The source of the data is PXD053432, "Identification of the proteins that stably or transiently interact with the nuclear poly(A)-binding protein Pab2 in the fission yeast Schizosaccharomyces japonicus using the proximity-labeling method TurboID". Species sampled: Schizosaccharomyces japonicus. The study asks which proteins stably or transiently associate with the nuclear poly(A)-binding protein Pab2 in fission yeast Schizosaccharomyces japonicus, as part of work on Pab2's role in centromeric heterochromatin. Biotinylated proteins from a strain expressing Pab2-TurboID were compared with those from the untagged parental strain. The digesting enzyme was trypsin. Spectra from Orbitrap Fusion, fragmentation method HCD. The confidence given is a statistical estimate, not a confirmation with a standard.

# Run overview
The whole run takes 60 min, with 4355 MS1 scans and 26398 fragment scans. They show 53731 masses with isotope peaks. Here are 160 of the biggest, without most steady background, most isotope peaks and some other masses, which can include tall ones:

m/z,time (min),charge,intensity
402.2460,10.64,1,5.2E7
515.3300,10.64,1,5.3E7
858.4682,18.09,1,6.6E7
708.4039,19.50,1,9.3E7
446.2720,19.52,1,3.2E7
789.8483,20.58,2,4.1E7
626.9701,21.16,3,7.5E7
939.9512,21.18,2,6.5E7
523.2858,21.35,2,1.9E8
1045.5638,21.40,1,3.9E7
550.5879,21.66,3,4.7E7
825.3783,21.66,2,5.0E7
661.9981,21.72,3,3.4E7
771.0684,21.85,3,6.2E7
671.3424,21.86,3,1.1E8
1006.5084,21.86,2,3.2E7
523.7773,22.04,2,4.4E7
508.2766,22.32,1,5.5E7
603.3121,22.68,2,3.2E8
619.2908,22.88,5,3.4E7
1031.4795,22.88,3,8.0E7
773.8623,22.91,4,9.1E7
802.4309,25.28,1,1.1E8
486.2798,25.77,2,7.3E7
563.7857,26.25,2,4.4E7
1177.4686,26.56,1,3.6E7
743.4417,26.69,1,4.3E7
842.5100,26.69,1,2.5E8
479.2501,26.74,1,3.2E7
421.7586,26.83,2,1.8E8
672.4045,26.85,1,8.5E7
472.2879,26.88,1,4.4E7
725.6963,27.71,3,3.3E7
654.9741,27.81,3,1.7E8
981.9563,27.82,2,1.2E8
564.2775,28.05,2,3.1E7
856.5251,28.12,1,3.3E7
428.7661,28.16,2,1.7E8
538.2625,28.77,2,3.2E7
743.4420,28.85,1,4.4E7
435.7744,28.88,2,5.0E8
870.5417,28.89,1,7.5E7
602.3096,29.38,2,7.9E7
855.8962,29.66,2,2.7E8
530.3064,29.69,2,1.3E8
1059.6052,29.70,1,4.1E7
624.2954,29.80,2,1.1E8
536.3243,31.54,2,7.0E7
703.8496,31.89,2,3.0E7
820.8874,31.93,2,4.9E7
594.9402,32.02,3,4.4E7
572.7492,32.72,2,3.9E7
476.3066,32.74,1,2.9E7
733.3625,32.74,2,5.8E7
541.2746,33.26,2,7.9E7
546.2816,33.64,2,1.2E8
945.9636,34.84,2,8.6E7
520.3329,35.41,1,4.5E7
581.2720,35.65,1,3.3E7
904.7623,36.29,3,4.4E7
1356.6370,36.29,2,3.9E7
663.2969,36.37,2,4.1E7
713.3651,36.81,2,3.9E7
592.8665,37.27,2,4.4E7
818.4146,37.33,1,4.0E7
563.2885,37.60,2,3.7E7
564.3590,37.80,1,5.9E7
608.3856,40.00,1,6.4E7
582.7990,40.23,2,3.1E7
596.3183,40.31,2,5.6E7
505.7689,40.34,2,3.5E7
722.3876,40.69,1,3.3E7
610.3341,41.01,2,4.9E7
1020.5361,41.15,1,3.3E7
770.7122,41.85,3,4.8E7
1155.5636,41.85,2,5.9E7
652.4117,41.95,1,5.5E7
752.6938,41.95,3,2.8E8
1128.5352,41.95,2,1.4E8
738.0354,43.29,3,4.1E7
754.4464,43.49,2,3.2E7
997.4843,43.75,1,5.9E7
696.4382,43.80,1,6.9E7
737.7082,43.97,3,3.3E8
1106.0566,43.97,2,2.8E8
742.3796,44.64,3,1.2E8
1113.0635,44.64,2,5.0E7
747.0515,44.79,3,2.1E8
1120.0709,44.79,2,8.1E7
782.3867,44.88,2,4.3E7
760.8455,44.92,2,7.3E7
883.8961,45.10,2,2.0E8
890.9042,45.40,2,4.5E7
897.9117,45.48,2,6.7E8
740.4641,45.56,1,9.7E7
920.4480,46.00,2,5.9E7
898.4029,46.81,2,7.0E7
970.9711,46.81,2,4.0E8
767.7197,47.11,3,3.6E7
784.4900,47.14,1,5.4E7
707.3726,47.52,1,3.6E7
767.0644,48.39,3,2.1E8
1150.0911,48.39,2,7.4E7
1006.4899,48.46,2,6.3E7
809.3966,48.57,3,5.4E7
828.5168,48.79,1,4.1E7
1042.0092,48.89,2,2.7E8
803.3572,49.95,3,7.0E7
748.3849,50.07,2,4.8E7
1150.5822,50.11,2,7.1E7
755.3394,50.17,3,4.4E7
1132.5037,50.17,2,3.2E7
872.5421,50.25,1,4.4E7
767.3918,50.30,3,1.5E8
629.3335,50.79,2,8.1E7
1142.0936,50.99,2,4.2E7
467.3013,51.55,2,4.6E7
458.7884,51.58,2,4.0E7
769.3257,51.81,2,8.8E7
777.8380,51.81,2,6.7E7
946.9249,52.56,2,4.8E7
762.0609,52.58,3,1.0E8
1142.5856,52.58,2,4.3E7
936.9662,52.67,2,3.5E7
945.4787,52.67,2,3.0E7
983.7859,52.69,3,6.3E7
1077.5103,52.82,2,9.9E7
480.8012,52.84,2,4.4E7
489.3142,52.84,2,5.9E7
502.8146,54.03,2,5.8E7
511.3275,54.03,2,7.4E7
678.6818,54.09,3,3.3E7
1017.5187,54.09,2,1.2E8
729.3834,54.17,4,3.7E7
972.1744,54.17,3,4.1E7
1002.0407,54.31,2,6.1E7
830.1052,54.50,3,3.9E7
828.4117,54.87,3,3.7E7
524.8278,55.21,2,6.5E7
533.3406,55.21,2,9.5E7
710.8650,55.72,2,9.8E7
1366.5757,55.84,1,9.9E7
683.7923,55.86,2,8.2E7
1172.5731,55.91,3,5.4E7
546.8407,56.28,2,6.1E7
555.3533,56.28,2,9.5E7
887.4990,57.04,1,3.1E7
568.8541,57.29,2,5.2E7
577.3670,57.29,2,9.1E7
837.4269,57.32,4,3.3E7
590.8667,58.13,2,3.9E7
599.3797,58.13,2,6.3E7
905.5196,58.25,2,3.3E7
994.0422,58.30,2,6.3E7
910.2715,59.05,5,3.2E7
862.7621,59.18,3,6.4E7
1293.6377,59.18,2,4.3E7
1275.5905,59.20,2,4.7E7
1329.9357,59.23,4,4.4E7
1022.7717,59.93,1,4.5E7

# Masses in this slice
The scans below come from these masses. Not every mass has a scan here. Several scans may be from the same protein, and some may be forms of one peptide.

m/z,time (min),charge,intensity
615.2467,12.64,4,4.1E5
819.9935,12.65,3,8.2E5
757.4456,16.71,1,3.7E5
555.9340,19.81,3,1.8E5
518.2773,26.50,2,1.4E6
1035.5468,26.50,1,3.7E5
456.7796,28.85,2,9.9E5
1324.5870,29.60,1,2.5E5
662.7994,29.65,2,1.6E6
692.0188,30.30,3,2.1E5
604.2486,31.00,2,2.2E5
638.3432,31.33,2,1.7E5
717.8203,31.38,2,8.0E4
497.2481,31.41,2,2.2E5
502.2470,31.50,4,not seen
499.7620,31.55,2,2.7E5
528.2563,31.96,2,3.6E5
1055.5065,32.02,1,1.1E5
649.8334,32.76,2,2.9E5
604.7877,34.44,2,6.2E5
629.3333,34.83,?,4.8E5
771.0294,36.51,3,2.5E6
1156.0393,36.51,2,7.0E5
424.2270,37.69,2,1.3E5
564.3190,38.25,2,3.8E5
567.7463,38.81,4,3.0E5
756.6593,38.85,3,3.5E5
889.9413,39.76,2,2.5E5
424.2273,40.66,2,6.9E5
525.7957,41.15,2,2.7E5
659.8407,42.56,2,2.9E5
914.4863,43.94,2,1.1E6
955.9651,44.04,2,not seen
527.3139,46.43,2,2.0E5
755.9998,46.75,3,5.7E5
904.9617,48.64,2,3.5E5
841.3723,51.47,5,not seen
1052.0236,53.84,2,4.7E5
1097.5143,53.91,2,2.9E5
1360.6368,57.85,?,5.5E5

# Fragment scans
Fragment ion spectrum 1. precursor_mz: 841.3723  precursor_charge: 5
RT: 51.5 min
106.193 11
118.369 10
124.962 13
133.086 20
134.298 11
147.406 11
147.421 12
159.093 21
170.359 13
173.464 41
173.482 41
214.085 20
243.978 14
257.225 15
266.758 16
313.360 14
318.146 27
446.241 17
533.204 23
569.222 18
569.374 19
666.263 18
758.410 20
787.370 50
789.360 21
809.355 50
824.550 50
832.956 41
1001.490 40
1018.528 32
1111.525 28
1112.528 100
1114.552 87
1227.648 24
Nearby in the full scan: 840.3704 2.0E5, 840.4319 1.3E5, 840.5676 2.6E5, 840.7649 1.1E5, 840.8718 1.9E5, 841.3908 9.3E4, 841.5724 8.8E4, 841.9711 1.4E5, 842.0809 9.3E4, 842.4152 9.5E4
Proposed peptides: unidentified

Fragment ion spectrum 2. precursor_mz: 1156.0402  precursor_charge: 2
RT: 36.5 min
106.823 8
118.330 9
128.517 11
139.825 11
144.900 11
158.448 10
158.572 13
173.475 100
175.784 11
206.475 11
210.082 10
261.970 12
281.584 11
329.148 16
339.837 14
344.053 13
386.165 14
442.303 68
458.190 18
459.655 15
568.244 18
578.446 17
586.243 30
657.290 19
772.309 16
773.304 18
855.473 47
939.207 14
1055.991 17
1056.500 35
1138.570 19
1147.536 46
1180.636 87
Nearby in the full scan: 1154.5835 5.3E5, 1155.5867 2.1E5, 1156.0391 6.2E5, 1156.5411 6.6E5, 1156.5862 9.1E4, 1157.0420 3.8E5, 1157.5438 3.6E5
Proposed peptides: {"AEAGEQADETEPEVHFEPVVK": 0.90}
From: Ran GTPase binding protein Sbp1 (sbp1, B6K2Q4)
Peaks accounted for: 442.303 is y4; 855.473 is y7 +HFE; 1180.636 is y10 +PEV; 1055.991 is y19 2+; 329.148 is b4; 458.190 is b5 +E; 586.243 is b6 +Q; 657.290 is b7 +A; 772.309 is b8 +D; 568.244 is b6-H2O; 1147.536 is prec-NH3 2+; 386.165 is int. AGEQ; 1056.500 is y19 2+ 13C

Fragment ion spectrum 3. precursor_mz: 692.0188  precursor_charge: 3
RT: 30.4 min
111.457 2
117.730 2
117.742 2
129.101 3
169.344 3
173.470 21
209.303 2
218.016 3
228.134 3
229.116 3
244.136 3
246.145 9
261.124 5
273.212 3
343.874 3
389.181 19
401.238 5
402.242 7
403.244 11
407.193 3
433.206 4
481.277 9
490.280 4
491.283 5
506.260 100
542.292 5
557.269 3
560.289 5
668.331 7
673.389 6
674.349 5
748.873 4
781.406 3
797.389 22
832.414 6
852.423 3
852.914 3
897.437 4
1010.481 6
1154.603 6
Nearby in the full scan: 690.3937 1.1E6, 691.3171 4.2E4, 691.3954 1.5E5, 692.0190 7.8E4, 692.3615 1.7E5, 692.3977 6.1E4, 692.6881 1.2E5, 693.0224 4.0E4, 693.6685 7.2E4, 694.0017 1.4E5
Proposed peptides: {"APIAQPSAAGSINDLNAHGNR": 0.90}
From: RNA-binding protein Seb1 (seb1, B6K865)
Peaks accounted for: 668.331 is y6; 781.406 is y7 +L; 1010.481 is y9 +ND; 748.873 is y15 2+; 797.389 is y16 2+ +P; 481.277 is b5; 852.423 is y17-H2O 2+; 852.914 is y17-NH3 2+

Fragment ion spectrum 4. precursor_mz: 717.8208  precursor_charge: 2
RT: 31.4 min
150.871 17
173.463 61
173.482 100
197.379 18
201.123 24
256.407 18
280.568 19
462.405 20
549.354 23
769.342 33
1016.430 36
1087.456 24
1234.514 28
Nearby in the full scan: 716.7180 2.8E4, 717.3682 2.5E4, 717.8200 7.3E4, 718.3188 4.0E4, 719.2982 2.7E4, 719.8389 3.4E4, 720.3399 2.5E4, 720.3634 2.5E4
Proposed peptides: {"TVFASC[Carbamidomethyl]SSDGTFR": 0.90}
From: WD repeat protein Rrb1 (rrb1, B6JZT3)
Peaks accounted for: 769.342 is y7; 1016.430 is y9 +SC[Carbamidomethyl]; 1087.456 is y10 +A; 1234.514 is y11 +F; 201.123 is b2 +TV

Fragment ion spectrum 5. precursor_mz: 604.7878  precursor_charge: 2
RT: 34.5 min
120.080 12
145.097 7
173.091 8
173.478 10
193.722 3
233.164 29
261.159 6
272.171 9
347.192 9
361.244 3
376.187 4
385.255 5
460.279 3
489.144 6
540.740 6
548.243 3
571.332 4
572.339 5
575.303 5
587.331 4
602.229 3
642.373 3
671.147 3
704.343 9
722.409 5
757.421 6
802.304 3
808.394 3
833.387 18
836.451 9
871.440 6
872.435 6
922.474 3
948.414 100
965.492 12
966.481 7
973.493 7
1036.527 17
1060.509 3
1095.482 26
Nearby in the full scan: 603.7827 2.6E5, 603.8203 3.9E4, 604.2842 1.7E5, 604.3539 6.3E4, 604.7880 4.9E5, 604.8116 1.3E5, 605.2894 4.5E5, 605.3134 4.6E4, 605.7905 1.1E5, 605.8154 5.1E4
Proposed peptides: {"LFDEEDIAEK": 0.99}
From: Eukaryotic translation initiation factor 3 subunit B (tif302, B6K7M8)
Peaks accounted for: 347.192 is y3 +AEK; 460.279 is y4 +I; 575.303 is y5 +D; 704.343 is y6 +E; 833.387 is y7 +E; 948.414 is y8 +D; 1095.482 is y9 +F; 548.243 is y9 2+; 261.159 is b2 +LF; 376.187 is b3 +D; 233.164 is a2; 489.144 is int. DEED; 120.080 is imm(F)
Probably co-isolated: TAAENDFVTLK, 2+, precursor 604.81. Ions: 173.091 is b2; 361.244 is y3; 722.409 is y6; 836.451 is y7; 965.492 is y8; 1036.527 is y9

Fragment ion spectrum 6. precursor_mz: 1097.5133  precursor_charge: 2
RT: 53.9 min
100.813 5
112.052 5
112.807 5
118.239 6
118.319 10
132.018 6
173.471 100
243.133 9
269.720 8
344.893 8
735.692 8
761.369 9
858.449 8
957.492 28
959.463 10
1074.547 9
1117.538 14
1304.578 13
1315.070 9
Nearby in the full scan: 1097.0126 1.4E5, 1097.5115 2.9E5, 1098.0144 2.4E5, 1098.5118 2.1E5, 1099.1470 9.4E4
Proposed peptides: {"IEGVQSFEWC[Carbamidomethyl]PVDDVVADK as its M+1 isotope": 0.60}
From: Eukaryotic translation initiation factor 3 subunit B (tif302, B6K7M8), if the peptide is right
Peaks accounted for: 957.492 is y9; 1117.538 is y10 +C[Carbamidomethyl]; 243.133 is b2 +IE; 761.369 is b7

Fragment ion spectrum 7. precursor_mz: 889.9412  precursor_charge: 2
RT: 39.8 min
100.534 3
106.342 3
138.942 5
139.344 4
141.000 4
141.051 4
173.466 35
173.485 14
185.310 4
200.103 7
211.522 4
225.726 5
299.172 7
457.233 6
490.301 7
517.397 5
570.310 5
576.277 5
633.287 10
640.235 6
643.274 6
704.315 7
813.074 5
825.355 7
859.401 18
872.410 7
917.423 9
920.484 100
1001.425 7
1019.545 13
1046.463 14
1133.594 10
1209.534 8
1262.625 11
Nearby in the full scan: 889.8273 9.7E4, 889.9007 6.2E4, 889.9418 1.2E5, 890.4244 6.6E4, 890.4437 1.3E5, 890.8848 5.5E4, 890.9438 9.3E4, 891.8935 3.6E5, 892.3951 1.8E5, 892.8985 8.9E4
Proposed peptides: {"AQVAM[Oxidation]ENVPFADTTIR": 0.90}
From: RNA-binding protein Seb1 (seb1, B6K865)
Peaks accounted for: 490.301 is y4; 920.484 is y8; 1019.545 is y9 +V; 1133.594 is y10 +N; 1262.625 is y11 +E; 200.103 is b2 +AQ; 299.172 is b3 +V; 859.401 is b8; 633.287 is int. PFADTT

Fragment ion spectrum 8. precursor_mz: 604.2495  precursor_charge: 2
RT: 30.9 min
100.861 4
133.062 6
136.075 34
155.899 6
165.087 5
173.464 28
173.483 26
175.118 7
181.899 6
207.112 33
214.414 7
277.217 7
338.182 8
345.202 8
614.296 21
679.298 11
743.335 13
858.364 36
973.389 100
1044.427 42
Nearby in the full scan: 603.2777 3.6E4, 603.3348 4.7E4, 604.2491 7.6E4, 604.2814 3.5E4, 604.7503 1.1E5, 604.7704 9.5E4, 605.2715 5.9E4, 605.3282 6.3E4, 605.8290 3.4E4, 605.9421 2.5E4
Proposed peptides: {"YADDEFEYR": 0.99}
From: Cyclin-dependent kinases regulatory subunit (suc1, B6JVM4)
Peaks accounted for: 175.118 is y1 +R; 338.182 is y2 +Y; 614.296 is y4 +FE; 743.335 is y5 +E; 858.364 is y6 +D; 973.389 is y7 +D; 1044.427 is y8 +A; 207.112 is a2; 136.075 is imm(Y)

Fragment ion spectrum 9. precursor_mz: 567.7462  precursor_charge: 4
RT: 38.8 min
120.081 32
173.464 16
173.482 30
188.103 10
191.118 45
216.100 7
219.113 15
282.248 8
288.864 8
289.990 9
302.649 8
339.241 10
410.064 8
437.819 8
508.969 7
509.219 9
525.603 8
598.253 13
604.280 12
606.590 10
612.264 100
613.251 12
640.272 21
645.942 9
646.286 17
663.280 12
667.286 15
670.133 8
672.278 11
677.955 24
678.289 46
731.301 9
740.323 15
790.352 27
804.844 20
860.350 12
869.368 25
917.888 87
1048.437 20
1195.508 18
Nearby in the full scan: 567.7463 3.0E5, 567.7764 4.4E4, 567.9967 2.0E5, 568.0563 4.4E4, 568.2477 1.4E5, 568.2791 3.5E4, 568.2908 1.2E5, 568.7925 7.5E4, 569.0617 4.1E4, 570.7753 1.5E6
Proposed peptides: {"AFNTPEEFHFEEGEYHER": 0.99}
From: Eukaryotic translation initiation factor 3 subunit B (tif302, B6K7M8)
Peaks accounted for: 604.280 is y4; 302.649 is y4 2+; 790.352 is y6 +GE; 1048.437 is y8 +EE; 1195.508 is y9 +F; 598.253 is y9 2+; 740.323 is y11 2+ +FH; 804.844 is y12 2+ +E; 869.368 is y13 2+ +E; 917.888 is y14 2+ +P; 612.264 is y14 3+; 645.942 is y15 3+ +T; 219.113 is b2 +AF; 860.350 is y13-H2O 2+; 731.301 is b12-NH3 2+; 191.118 is a2; 188.103 is int. NT-CO; 216.100 is int. NT; 640.272 is int. PEEFH; 120.081 is imm(F)

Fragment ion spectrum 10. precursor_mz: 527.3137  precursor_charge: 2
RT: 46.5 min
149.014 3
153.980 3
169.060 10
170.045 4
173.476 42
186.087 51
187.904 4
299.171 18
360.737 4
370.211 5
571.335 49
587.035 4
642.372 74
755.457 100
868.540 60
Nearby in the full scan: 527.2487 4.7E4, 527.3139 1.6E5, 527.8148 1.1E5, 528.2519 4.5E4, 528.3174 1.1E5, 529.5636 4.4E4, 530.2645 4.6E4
Proposed peptides: {"GQIIAPWIR": 0.99}
From: Glutathione S-transferase (SJAG_03863, B6K594)
Peaks accounted for: 571.335 is y4; 642.372 is y5 +A; 755.457 is y6 +I; 868.540 is y7 +I; 186.087 is b2 +GQ; 299.171 is b3 +I; 169.060 is b2-NH3

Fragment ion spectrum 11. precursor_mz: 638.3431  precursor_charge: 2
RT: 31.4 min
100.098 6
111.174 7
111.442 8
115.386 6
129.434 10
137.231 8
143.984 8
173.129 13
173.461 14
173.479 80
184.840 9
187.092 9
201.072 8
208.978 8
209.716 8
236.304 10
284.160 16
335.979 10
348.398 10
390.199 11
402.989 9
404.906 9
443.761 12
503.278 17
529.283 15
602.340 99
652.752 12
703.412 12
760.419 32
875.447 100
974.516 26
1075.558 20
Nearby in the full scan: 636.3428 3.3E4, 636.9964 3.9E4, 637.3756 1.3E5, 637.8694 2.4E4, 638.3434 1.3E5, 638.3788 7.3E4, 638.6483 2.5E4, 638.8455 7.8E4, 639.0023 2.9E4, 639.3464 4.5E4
Proposed peptides: {"LSTVDGTVLADGK": 0.99}
From: Enoyl reductase (tsc13, B6K0Z9)
Peaks accounted for: 390.199 is y4; 503.278 is y5 +L; 602.340 is y6 +V; 703.412 is y7 +T; 760.419 is y8 +G; 875.447 is y9 +D; 974.516 is y10 +V; 1075.558 is y11 +T; 529.283 is y11-H2O 2+; 284.160 is b3-H2O; 173.129 is a2

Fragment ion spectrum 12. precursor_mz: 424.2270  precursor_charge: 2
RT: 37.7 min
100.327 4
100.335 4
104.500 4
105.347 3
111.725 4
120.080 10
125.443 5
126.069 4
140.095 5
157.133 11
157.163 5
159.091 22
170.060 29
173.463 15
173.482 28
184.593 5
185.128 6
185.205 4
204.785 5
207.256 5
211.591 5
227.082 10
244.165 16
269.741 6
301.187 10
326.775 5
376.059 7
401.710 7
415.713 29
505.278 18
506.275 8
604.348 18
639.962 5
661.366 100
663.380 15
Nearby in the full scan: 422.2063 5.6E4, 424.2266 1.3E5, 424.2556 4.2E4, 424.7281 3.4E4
Proposed peptides: {"WGVGFGPK": 0.99}
From: RNA-binding protein Seb1 (seb1, B6K865)
Peaks accounted for: 244.165 is y2 +PK; 301.187 is y3 +G; 505.278 is y5 +GF; 604.348 is y6 +V; 661.366 is y7 +G; 415.713 is prec-NH3 2+; 120.080 is imm(F); 159.091 is imm(W)

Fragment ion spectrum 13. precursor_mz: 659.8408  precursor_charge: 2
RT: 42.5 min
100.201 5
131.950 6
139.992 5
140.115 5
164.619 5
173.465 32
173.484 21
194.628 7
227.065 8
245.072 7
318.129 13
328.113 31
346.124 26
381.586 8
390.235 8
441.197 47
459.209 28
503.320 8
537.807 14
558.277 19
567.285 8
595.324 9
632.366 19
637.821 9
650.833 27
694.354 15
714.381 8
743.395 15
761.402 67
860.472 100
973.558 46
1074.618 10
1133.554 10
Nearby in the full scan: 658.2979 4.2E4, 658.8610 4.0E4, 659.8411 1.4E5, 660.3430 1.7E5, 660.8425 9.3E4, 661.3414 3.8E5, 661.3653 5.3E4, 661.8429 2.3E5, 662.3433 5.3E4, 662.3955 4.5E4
Proposed peptides: {"[Acetyl]-SDTLVEELKDK": 0.99}
From: Eukaryotic translation initiation factor 3 subunit B (tif302, B6K7M8)
Peaks accounted for: 390.235 is y3 +KDK; 503.320 is y4 +L; 632.366 is y5 +E; 761.402 is y6 +E; 860.472 is y7 +V; 973.558 is y8 +L; 537.807 is y9 2+ +T; 595.324 is y10 2+ +D; 346.124 is b3 +[Acetyl]-SDT; 459.209 is b4 +L; 558.277 is b5 +V; 743.395 is y6-H2O; 227.065 is b2-H2O; 328.113 is b3-H2O; 441.197 is b4-H2O; 318.129 is a3; 650.833 is prec-H2O 2+

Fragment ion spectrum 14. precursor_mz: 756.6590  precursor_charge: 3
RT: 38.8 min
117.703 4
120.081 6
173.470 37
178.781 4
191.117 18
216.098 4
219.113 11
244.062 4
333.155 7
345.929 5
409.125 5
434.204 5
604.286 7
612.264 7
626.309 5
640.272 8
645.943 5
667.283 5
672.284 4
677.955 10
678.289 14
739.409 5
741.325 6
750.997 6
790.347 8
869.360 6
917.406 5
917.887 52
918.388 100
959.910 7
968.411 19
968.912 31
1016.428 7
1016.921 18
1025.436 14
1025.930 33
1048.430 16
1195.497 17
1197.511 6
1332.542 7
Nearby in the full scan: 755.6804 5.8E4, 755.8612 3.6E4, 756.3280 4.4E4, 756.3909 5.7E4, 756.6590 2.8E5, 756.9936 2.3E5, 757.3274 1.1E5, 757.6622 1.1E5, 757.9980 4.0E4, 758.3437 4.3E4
Same neutral mass as scan 9, at another charge and at about the same time. Recurring here: scan 9's b2, y4, y6, y8, y9, y13 2+, y14 2+ and y15 3+.
Proposed peptides: {"AFNTPEEFHFEEGEYHER": 0.99}
From: Eukaryotic translation initiation factor 3 subunit B (tif302, B6K7M8)
Peaks accounted for: 604.286 is y4; 790.347 is y6 +GE; 1048.430 is y8 +EE; 1195.497 is y9 +F; 869.360 is y13 2+; 917.887 is y14 2+ +P; 968.411 is y15 2+ +T; 645.943 is y15 3+; 1025.436 is y16 2+ +N; 219.113 is b2 +AF; 333.155 is b3 +N; 434.204 is b4 +T; 1016.428 is y16-H2O 2+; 1016.921 is y16-NH3 2+; 191.117 is a2; 216.098 is int. NT; 640.272 is int. PEEFH; 120.081 is imm(F); 918.388 is y14 2+ 13C; 968.912 is y15 2+ 13C; 1025.930 is y16 2+ 13C

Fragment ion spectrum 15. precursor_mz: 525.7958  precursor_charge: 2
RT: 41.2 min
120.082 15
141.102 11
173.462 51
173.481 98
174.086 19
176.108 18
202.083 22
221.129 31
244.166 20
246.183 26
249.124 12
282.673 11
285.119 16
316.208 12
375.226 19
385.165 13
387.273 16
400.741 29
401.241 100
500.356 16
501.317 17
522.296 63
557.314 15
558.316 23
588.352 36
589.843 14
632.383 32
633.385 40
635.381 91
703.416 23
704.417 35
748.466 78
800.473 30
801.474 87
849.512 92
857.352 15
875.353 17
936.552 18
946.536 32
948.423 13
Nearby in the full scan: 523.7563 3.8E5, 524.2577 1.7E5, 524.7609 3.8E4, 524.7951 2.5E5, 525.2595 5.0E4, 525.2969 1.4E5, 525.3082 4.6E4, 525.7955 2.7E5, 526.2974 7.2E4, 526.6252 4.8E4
Proposed peptides: {"NSTLIFEVK": 0.99}
From: FK506-binding protein (ani1, B6K5D3)
Peaks accounted for: 246.183 is y2 +VK; 375.226 is y3 +E; 522.296 is y4 +F; 635.381 is y5 +I; 748.466 is y6 +L; 849.512 is y7 +T; 936.552 is y8 +S; 202.083 is b2 +NS; 285.119 is b3-H2O; 174.086 is a2; 120.082 is imm(F)

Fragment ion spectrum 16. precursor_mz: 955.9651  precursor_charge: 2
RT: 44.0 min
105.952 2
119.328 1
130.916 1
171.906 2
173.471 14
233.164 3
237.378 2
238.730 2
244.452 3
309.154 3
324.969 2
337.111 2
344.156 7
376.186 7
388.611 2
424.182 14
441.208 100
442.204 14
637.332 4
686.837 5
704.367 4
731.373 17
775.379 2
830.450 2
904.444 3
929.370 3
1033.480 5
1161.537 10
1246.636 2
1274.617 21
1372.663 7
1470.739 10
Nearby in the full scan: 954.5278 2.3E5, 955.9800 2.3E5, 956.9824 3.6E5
Proposed peptides: {"FIDYPNTETVPIDC[Carbamidomethyl]VK": 0.85}
From: Splicing factor Spf30 (spf30, B6K1I5)
Peaks accounted for: 731.373 is y6; 830.450 is y7 +V; 1372.663 is y12; 686.837 is y12 2+; 376.186 is b3 +FID; 233.164 is a2

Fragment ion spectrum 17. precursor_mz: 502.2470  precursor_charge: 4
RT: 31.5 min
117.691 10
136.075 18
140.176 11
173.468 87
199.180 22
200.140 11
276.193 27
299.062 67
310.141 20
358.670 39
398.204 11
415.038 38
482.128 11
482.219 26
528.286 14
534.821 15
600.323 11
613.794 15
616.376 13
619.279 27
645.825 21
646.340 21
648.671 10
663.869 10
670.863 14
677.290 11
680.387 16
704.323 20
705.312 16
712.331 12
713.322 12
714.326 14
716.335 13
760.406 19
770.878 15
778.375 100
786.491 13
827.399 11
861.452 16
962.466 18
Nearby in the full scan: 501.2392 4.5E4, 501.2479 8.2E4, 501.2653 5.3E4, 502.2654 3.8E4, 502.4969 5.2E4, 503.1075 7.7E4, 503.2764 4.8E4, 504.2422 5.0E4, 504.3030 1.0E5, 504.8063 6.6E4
Proposed peptides: {"NITHLIDRPDDPHC[Carbamidomethyl]FR": 0.90}
From: 60S ribosome subunit biogenesis protein NIP7 (nip7, B6JZ17)
Peaks accounted for: 482.219 is y3 +C[Carbamidomethyl]FR; 619.279 is y4 +H; 310.141 is y4 2+; 716.335 is y5 +P; 358.670 is y5 2+; 714.326 is y11 2+; 770.878 is y12 2+ +L; 645.825 is b11 2+; 705.312 is y11-H2O 2+; 200.140 is a2

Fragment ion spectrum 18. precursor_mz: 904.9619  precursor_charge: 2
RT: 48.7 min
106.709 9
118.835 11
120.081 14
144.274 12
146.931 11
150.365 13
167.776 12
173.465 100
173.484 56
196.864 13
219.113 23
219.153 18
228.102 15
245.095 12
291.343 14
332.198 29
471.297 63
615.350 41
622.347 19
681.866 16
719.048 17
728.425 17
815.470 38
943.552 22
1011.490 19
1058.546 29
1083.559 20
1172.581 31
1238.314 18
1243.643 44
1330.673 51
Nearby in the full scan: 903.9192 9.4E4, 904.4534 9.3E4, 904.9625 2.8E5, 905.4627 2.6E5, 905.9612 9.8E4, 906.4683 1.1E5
Proposed peptides: {"FAIFSANDQSLGSPNLK": 0.99}
From: Eukaryotic translation initiation factor 3 subunit B (tif302, B6K7M8)
Peaks accounted for: 471.297 is y4; 615.350 is y6 +GS; 728.425 is y7 +L; 815.470 is y8 +S; 1058.546 is y10 +DQ; 1172.581 is y11 +N; 1243.643 is y12 +A; 1330.673 is y13 +S; 219.113 is b2 +FA; 332.198 is b3 +I; 120.081 is imm(F)

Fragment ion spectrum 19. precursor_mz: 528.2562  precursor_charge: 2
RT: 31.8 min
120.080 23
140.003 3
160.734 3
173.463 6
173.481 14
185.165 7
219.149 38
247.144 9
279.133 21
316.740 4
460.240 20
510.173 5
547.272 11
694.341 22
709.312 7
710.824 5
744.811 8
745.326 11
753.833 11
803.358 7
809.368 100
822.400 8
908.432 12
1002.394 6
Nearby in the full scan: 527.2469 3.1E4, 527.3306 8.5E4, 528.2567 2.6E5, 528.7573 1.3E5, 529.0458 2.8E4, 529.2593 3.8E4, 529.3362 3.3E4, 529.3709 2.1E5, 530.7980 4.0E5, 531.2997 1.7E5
Proposed peptides: {"FVDFSPSEK": 0.99}
From: Eukaryotic translation initiation factor 3 subunit B (tif302, B6K7M8)
Peaks accounted for: 460.240 is y4; 547.272 is y5 +S; 694.341 is y6 +F; 809.368 is y7 +D; 908.432 is y8 +V; 247.144 is b2 +FV; 219.149 is a2; 120.080 is imm(F)

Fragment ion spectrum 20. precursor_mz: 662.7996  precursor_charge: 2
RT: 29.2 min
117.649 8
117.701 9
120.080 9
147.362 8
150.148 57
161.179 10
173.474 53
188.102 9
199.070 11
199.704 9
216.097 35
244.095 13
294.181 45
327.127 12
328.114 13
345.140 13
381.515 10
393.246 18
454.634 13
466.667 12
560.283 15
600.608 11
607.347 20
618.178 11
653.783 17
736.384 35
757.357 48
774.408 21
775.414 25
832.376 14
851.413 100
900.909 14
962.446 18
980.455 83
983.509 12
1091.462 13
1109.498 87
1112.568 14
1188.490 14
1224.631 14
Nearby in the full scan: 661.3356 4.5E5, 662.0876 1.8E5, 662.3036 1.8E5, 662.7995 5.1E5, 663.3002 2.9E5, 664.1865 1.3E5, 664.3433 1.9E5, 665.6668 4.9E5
Proposed peptides: {"TNEEDEDVVFK": 0.99}
From: Ran GTPase binding protein Sbp1 (sbp1, B6K2Q4)
Peaks accounted for: 294.181 is y2 +FK; 393.246 is y3 +V; 607.347 is y5 +DV; 736.384 is y6 +E; 851.413 is y7 +D; 980.455 is y8 +E; 1109.498 is y9 +E; 216.097 is b2 +TN; 345.140 is b3 +E; 962.446 is y8-H2O; 199.070 is b2-NH3; 327.127 is b3-H2O; 328.114 is b3-NH3; 188.102 is a2; 120.080 is imm(F)

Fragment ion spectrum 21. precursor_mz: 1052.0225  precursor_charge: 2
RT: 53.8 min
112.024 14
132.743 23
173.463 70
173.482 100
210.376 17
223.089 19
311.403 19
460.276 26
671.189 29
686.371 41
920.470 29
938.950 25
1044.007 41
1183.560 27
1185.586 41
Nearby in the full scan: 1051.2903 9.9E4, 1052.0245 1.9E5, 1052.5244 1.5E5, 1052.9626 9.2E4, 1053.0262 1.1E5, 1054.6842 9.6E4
Proposed peptides: {"LNLEETFAHQFSPELAEK": 0.60}
From: Glutathione S-transferase (SJAG_03863, B6K594), if the peptide is right
Peaks accounted for: 460.276 is y4; 686.371 is y6 +PE; 920.470 is y8 +FS; 1185.586 is y10 +HQ; 1183.560 is b10

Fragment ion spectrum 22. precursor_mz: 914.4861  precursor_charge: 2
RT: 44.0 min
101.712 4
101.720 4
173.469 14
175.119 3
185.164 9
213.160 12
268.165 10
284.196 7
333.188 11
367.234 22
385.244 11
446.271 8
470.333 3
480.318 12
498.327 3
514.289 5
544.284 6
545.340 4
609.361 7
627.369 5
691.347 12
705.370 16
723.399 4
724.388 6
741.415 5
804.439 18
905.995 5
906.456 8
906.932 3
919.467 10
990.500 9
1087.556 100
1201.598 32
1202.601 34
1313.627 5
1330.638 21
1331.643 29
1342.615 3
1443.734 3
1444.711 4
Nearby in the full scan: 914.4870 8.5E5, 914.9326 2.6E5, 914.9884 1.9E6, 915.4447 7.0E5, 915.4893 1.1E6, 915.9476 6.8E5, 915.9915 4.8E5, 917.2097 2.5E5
Proposed peptides: {"VIATIENPADVC[Carbamidomethyl]VISAR": 0.99}
From: Small ribosomal subunit protein uS2B (rps0b, B6K1S2)
Peaks accounted for: 175.119 is y1 +R; 333.188 is y3 +SA; 446.271 is y4 +I; 545.340 is y5 +V; 705.370 is y6 +C[Carbamidomethyl]; 804.439 is y7 +V; 919.467 is y8 +D; 990.500 is y9 +A; 1087.556 is y10 +P; 544.284 is y10 2+; 1201.598 is y11 +N; 1330.638 is y12 +E; 1443.734 is y13 +I; 213.160 is b2 +VI; 284.196 is b3 +A; 385.244 is b4 +T; 498.327 is b5 +I; 627.369 is b6 +E; 741.415 is b7 +N; 367.234 is b4-H2O; 480.318 is b5-H2O; 609.361 is b6-H2O; 723.399 is b7-H2O; 724.388 is b7-NH3; 185.164 is a2; 470.333 is a5; 1202.601 is y11 13C; 1331.643 is y12 13C

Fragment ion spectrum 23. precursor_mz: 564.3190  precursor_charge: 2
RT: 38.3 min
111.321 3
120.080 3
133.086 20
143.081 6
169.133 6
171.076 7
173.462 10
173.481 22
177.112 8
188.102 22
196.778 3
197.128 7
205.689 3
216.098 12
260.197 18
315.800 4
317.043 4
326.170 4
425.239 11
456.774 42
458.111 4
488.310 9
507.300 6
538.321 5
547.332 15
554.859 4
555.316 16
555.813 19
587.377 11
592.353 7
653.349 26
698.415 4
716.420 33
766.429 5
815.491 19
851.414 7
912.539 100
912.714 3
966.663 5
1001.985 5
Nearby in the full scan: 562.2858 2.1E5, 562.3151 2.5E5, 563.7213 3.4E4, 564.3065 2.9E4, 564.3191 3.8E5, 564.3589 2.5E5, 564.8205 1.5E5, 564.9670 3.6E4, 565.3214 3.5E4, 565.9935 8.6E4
Proposed peptides: {"NTPVEVIDLK": 0.99}
From: Eukaryotic translation initiation factor 3 subunit B (tif302, B6K7M8)
Peaks accounted for: 260.197 is y2 +LK; 488.310 is y4 +ID; 587.377 is y5 +V; 716.420 is y6 +E; 815.491 is y7 +V; 912.539 is y8 +P; 456.774 is y8 2+; 507.300 is y9 2+ +T; 216.098 is b2 +NT; 698.415 is y6-H2O; 851.414 is b8-NH3; 188.102 is a2; 555.316 is prec-H2O 2+; 169.133 is int. PV-CO; 197.128 is int. PV; 326.170 is int. PVE; 425.239 is int. PVEV; 538.321 is int. PVEVI; 653.349 is int. PVEVID; 555.813 is prec-H2O 2+ 13C

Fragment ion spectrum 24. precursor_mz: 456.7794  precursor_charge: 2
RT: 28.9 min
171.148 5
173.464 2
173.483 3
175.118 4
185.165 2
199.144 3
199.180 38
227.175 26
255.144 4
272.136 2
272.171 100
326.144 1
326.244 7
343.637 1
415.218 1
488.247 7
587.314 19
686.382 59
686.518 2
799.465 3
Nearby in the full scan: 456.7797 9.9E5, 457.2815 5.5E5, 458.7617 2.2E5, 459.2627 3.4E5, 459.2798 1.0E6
Proposed peptides: {"LIVVTDPR": 0.99}
From: Small ribosomal subunit protein uS2B (rps0b, B6K1S2)
Peaks accounted for: 175.118 is y1 +R; 272.171 is y2 +P; 488.247 is y4 +TD; 587.314 is y5 +V; 686.382 is y6 +V; 799.465 is y7 +I; 227.175 is b2 +LI; 326.244 is b3 +V; 255.144 is y2-NH3; 199.180 is a2; 171.148 is int. VV-CO; 199.144 is int. VV; 415.218 is int. VVTD

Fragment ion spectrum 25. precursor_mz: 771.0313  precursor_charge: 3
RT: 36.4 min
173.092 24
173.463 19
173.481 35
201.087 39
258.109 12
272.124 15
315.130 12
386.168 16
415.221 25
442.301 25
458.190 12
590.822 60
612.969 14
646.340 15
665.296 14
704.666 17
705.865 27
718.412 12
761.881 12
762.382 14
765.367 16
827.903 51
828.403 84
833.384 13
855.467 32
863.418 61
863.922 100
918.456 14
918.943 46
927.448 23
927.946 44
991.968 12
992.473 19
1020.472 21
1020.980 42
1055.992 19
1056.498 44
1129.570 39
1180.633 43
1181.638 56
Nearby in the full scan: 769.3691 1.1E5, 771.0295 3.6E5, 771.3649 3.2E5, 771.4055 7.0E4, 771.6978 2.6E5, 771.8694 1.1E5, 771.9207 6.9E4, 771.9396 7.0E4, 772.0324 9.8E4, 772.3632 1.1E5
Same neutral mass as scan 2, at another charge and at about the same time. The peaks in common include scan 2's b5, y4, y7, y10 and y19 2+.
Proposed peptides: {"AEAGEQADETEPEVHFEPVVK": 0.99}
From: Ran GTPase binding protein Sbp1 (sbp1, B6K2Q4)
Peaks accounted for: 442.301 is y4; 718.412 is y6 +FE; 855.467 is y7 +H; 1180.633 is y10 +PEV; 590.822 is y10 2+; 705.865 is y12 2+ +TE; 827.903 is y14 2+ +DE; 863.418 is y15 2+ +A; 927.448 is y16 2+ +Q; 991.968 is y17 2+ +E; 1020.472 is y18 2+ +G; 1055.992 is y19 2+ +A; 201.087 is b2 +AE; 272.124 is b3 +A; 458.190 is b5 +GE; 646.340 is y11-H2O 2+; 918.943 is y16-NH3 2+; 173.092 is a2; 258.109 is int. EQ; 315.130 is int. GEQ; 386.168 is int. AGEQ; 828.403 is y14 2+ 13C; 863.922 is y15 2+ 13C; 927.946 is y16 2+ 13C; 992.473 is y17 2+ 13C; 1020.980 is y18 2+ 13C; 1056.498 is y19 2+ 13C; 1181.638 is y10 13C

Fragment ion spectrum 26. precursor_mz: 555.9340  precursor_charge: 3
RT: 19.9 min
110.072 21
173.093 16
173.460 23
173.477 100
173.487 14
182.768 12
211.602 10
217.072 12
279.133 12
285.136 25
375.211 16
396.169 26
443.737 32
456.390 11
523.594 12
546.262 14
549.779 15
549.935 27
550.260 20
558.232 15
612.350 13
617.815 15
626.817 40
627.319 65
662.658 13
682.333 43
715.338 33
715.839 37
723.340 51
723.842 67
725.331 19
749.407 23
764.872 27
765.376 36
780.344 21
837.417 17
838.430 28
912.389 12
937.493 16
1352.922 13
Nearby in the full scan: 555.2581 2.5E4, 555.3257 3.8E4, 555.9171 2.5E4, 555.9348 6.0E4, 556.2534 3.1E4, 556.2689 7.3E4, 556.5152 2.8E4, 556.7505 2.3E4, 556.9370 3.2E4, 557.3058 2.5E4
Proposed peptides: {"HFEPGPDHHDRPPK": 0.99}
From: Carboxypeptidase (cpy1, B6JZ44)
Peaks accounted for: 612.350 is y5; 749.407 is y6 +H; 375.211 is y6 2+; 443.737 is y7 2+ +H; 549.779 is y9 2+ +PD; 626.817 is y11 2+ +PG; 764.872 is y13 2+ +FE; 285.136 is b2 +HF; 780.344 is b7; 617.815 is y11-H2O 2+; 682.333 is y12-H2O 2+; 396.169 is b3-H2O; 549.935 is prec-H2O 3+; 550.260 is prec-NH3 3+; 110.072 is imm(H); 765.376 is y13 2+ 13C

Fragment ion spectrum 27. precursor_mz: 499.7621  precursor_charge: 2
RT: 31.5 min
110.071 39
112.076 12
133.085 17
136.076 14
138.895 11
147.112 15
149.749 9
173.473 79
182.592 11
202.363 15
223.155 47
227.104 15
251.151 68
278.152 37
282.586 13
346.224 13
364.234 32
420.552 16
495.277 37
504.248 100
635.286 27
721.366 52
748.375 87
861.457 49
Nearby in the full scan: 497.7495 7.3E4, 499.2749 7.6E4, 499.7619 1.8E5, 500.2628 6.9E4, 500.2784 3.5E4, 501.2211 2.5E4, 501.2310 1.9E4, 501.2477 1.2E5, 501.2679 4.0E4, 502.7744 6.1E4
Proposed peptides: {"HLLMPEMK": 0.99}
From: Ran GTPase binding protein Sbp1 (sbp1, B6K2Q4)
Peaks accounted for: 147.112 is y1 +K; 278.152 is y2 +M; 504.248 is y4 +PE; 635.286 is y5 +M; 748.375 is y6 +L; 861.457 is y7 +L; 251.151 is b2 +HL; 364.234 is b3 +L; 495.277 is b4 +M; 721.366 is b6 +PE; 346.224 is b3-H2O; 223.155 is a2; 227.104 is int. PE; 110.071 is imm(H)

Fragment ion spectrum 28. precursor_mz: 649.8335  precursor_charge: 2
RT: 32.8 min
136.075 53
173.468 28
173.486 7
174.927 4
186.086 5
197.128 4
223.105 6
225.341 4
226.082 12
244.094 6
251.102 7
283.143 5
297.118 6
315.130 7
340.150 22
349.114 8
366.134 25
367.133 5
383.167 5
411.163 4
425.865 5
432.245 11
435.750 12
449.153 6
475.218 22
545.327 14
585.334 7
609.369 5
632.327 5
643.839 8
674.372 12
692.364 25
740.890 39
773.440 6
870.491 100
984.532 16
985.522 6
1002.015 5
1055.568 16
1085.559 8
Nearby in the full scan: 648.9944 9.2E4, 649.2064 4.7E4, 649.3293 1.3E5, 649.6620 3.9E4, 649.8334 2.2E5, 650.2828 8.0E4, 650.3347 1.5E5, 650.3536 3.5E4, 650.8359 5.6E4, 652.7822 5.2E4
Proposed peptides: {"ENANPVELGIDK": 0.99}
From: Carboxypeptidase (cpy1, B6JZ44)
Peaks accounted for: 432.245 is y4; 545.327 is y5 +L; 674.372 is y6 +E; 773.440 is y7 +V; 870.491 is y8 +P; 435.750 is y8 2+; 984.532 is y9 +N; 1055.568 is y10 +A; 244.094 is b2 +EN; 315.130 is b3 +A; 226.082 is b2-H2O; 297.118 is b3-H2O; 411.163 is b4-H2O

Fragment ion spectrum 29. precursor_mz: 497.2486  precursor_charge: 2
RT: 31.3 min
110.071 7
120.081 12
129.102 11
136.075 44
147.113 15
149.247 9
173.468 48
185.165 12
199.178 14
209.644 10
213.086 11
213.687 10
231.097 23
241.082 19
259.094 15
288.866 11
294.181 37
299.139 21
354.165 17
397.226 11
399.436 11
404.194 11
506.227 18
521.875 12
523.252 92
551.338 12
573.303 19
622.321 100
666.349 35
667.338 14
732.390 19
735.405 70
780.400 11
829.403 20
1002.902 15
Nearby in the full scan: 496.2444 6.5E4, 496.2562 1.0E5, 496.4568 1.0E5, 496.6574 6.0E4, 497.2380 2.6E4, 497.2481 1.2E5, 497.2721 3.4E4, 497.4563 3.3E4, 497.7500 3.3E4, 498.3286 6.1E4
Proposed peptides: {"EELVNDFK": 0.99}
From: Eukaryotic translation initiation factor 3 subunit B (tif302, B6K7M8)
Peaks accounted for: 147.113 is y1 +K; 294.181 is y2 +F; 523.252 is y4 +ND; 622.321 is y5 +V; 735.405 is y6 +L; 259.094 is b2 +EE; 129.102 is y1-H2O; 506.227 is y4-NH3; 241.082 is b2-H2O; 354.165 is b3-H2O; 231.097 is a2; 120.081 is imm(F)

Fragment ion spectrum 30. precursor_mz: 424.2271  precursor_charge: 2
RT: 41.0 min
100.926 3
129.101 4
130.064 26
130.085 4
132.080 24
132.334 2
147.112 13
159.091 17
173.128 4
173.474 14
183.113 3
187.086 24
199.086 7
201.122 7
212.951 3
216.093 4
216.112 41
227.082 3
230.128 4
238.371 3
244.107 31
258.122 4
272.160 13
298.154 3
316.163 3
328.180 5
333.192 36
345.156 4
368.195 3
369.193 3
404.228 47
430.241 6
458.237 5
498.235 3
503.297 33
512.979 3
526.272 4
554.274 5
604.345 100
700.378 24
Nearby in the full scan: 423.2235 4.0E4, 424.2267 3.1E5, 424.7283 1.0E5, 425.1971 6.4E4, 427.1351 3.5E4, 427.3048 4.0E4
Proposed peptides: {"WGVGFGPK": 0.55}
From: RNA-binding protein Seb1 (seb1, B6K865), if the peptide is right
Peaks accounted for: 147.112 is y1 +K; 604.345 is y6; 244.107 is b2 +WG; 129.101 is y1-H2O; 130.085 is y1-NH3; 216.112 is a2; 159.091 is imm(W)

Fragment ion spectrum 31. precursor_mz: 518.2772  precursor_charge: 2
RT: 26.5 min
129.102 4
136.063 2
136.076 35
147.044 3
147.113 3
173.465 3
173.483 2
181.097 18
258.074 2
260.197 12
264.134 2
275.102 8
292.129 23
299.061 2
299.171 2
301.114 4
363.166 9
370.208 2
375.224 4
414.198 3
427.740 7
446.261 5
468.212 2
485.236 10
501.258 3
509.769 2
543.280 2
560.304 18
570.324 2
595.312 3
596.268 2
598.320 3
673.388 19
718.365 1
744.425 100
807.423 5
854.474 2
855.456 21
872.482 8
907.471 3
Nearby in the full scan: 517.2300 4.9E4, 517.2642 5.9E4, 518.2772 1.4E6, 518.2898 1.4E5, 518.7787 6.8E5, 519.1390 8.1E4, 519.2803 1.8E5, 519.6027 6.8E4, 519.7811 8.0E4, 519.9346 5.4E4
Proposed peptides: {"YQAINADLK": 0.99}
From: Ran GTPase binding protein Sbp1 (sbp1, B6K2Q4)
Peaks accounted for: 147.113 is y1 +K; 260.197 is y2 +L; 375.224 is y3 +D; 446.261 is y4 +A; 560.304 is y5 +N; 673.388 is y6 +I; 744.425 is y7 +A; 872.482 is y8 +Q; 292.129 is b2 +YQ; 363.166 is b3 +A; 129.102 is y1-H2O; 543.280 is y5-NH3; 854.474 is y8-H2O; 855.456 is y8-NH3; 427.740 is y8-H2O 2+; 275.102 is b2-NH3; 264.134 is a2; 509.769 is prec-NH3 2+; 299.171 is int. AIN; 301.114 is int. NAD; 370.208 is int. AINA; 414.198 is int. INAD; 136.076 is imm(Y)

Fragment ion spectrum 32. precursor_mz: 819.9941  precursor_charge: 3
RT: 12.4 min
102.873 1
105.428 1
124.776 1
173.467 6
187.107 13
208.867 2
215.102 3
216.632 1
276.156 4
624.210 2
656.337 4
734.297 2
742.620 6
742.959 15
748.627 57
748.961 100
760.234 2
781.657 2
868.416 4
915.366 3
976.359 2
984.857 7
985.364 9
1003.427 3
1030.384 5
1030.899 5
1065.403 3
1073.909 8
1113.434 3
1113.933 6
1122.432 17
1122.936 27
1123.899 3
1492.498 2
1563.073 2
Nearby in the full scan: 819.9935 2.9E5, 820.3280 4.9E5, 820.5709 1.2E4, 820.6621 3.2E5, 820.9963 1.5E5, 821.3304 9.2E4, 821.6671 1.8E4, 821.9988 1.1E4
Proposed peptides: {"DVPSDDDDDEKDDEPDHKDEK": 0.90}
From: Carboxypeptidase (cpy1, B6JZ44)
Peaks accounted for: 276.156 is y2 +EK; 656.337 is y5 +HKD; 868.416 is y7 +PD; 915.366 is y15 2+; 1030.384 is y17 2+ +DD; 1073.909 is y18 2+ +S; 1122.432 is y19 2+ +P; 748.627 is y19 3+; 215.102 is b2 +DV; 1065.403 is y18-NH3 2+; 1113.434 is y19-H2O 2+; 1113.933 is y19-NH3 2+; 187.107 is a2; 748.961 is y19 3+ 13C; 1122.936 is y19 2+ 13C

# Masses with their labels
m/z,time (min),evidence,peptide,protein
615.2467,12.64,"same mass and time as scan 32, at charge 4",DVPSDDDDDEKDDEPDHKDEK,cpy1
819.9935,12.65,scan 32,DVPSDDDDDEKDDEPDHKDEK,cpy1
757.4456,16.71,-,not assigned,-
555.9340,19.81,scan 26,HFEPGPDHHDRPPK,cpy1
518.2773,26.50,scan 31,YQAINADLK,sbp1
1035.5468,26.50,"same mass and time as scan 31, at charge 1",YQAINADLK,sbp1
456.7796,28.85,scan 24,LIVVTDPR,rps0b
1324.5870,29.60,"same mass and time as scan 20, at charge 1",TNEEDEDVVFK,sbp1
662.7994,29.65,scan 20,TNEEDEDVVFK,sbp1
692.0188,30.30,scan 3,APIAQPSAAGSINDLNAHGNR,seb1
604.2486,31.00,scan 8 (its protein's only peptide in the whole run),YADDEFEYR,suc1 (rests on one peptide)
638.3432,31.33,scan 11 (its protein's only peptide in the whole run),LSTVDGTVLADGK,tsc13 (rests on one peptide)
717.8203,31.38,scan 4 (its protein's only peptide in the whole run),TVFASC[Carbamidomethyl]SSDGTFR,rrb1 (rests on one peptide)
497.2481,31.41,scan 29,EELVNDFK,tif302
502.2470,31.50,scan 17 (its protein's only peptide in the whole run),NITHLIDRPDDPHC[Carbamidomethyl]FR,nip7 (rests on one peptide)
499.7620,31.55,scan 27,HLLMPEMK,sbp1
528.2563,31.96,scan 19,FVDFSPSEK,tif302
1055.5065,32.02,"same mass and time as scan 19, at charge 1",FVDFSPSEK,tif302
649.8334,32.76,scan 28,ENANPVELGIDK,cpy1
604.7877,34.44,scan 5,LFDEEDIAEK,tif302
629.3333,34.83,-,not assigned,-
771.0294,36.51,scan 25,AEAGEQADETEPEVHFEPVVK,sbp1
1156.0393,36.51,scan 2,AEAGEQADETEPEVHFEPVVK,sbp1
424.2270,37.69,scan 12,WGVGFGPK,seb1
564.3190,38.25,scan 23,NTPVEVIDLK,tif302
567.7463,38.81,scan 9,AFNTPEEFHFEEGEYHER,tif302
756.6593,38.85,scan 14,AFNTPEEFHFEEGEYHER,tif302
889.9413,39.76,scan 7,AQVAM[Oxidation]ENVPFADTTIR,seb1
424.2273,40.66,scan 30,WGVGFGPK (uncertain),"seb1, if the peptide is right"
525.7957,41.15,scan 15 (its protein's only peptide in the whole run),NSTLIFEVK,ani1 (rests on one peptide)
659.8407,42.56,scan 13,[Acetyl]-SDTLVEELKDK,tif302
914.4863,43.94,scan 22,VIATIENPADVC[Carbamidomethyl]VISAR,rps0b
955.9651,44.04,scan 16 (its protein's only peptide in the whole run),FIDYPNTETVPIDC[Carbamidomethyl]VK,spf30 (rests on one peptide)
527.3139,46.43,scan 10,GQIIAPWIR,Glutathione S-transferase (B6K594)
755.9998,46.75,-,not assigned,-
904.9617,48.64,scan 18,FAIFSANDQSLGSPNLK,tif302
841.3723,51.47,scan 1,not assigned,-
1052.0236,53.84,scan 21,LNLEETFAHQFSPELAEK (uncertain),"Glutathione S-transferase (B6K594), if the peptide is right"
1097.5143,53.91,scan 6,IEGVQSFEWC[Carbamidomethyl]PVDDVVADK as its M+1 isotope (uncertain),"tif302, if the peptide is right"
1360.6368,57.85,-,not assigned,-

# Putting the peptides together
- Scans 2, 20, 25, 27 and 31: 4 peptides of Ran GTPase binding protein Sbp1 (sbp1, B6K2Q4). These scans cover residues 62-82, 90-100, 150-157 and 206-214 of its 216 residues.
- Scans 3, 7 and 12: 3 peptides of RNA-binding protein Seb1 (seb1, B6K865). These scans cover residues 214-234, 486-501 and 504-511 of its 651 residues. Scan 30 may belong here too.
- Scans 5, 9, 13, 14, 18, 19, 23 and 29: 7 peptides of Eukaryotic translation initiation factor 3 subunit B (tif302, B6K7M8). These scans cover residues 2-12, 133-150, 237-245, 445-454, 469-485, 609-616 and 646-655 of its 723 residues. Scan 6 may belong here too.
- Scans 22 and 24: 2 peptides of Small ribosomal subunit protein uS2B (rps0b, B6K1S2). These scans cover residues 67-83 and 124-131 of its 283 residues.
- Scans 26, 28 and 32: 3 peptides of Carboxypeptidase (cpy1, B6JZ44). These scans cover residues 95-115, 208-221 and 625-636 of its 1055 residues.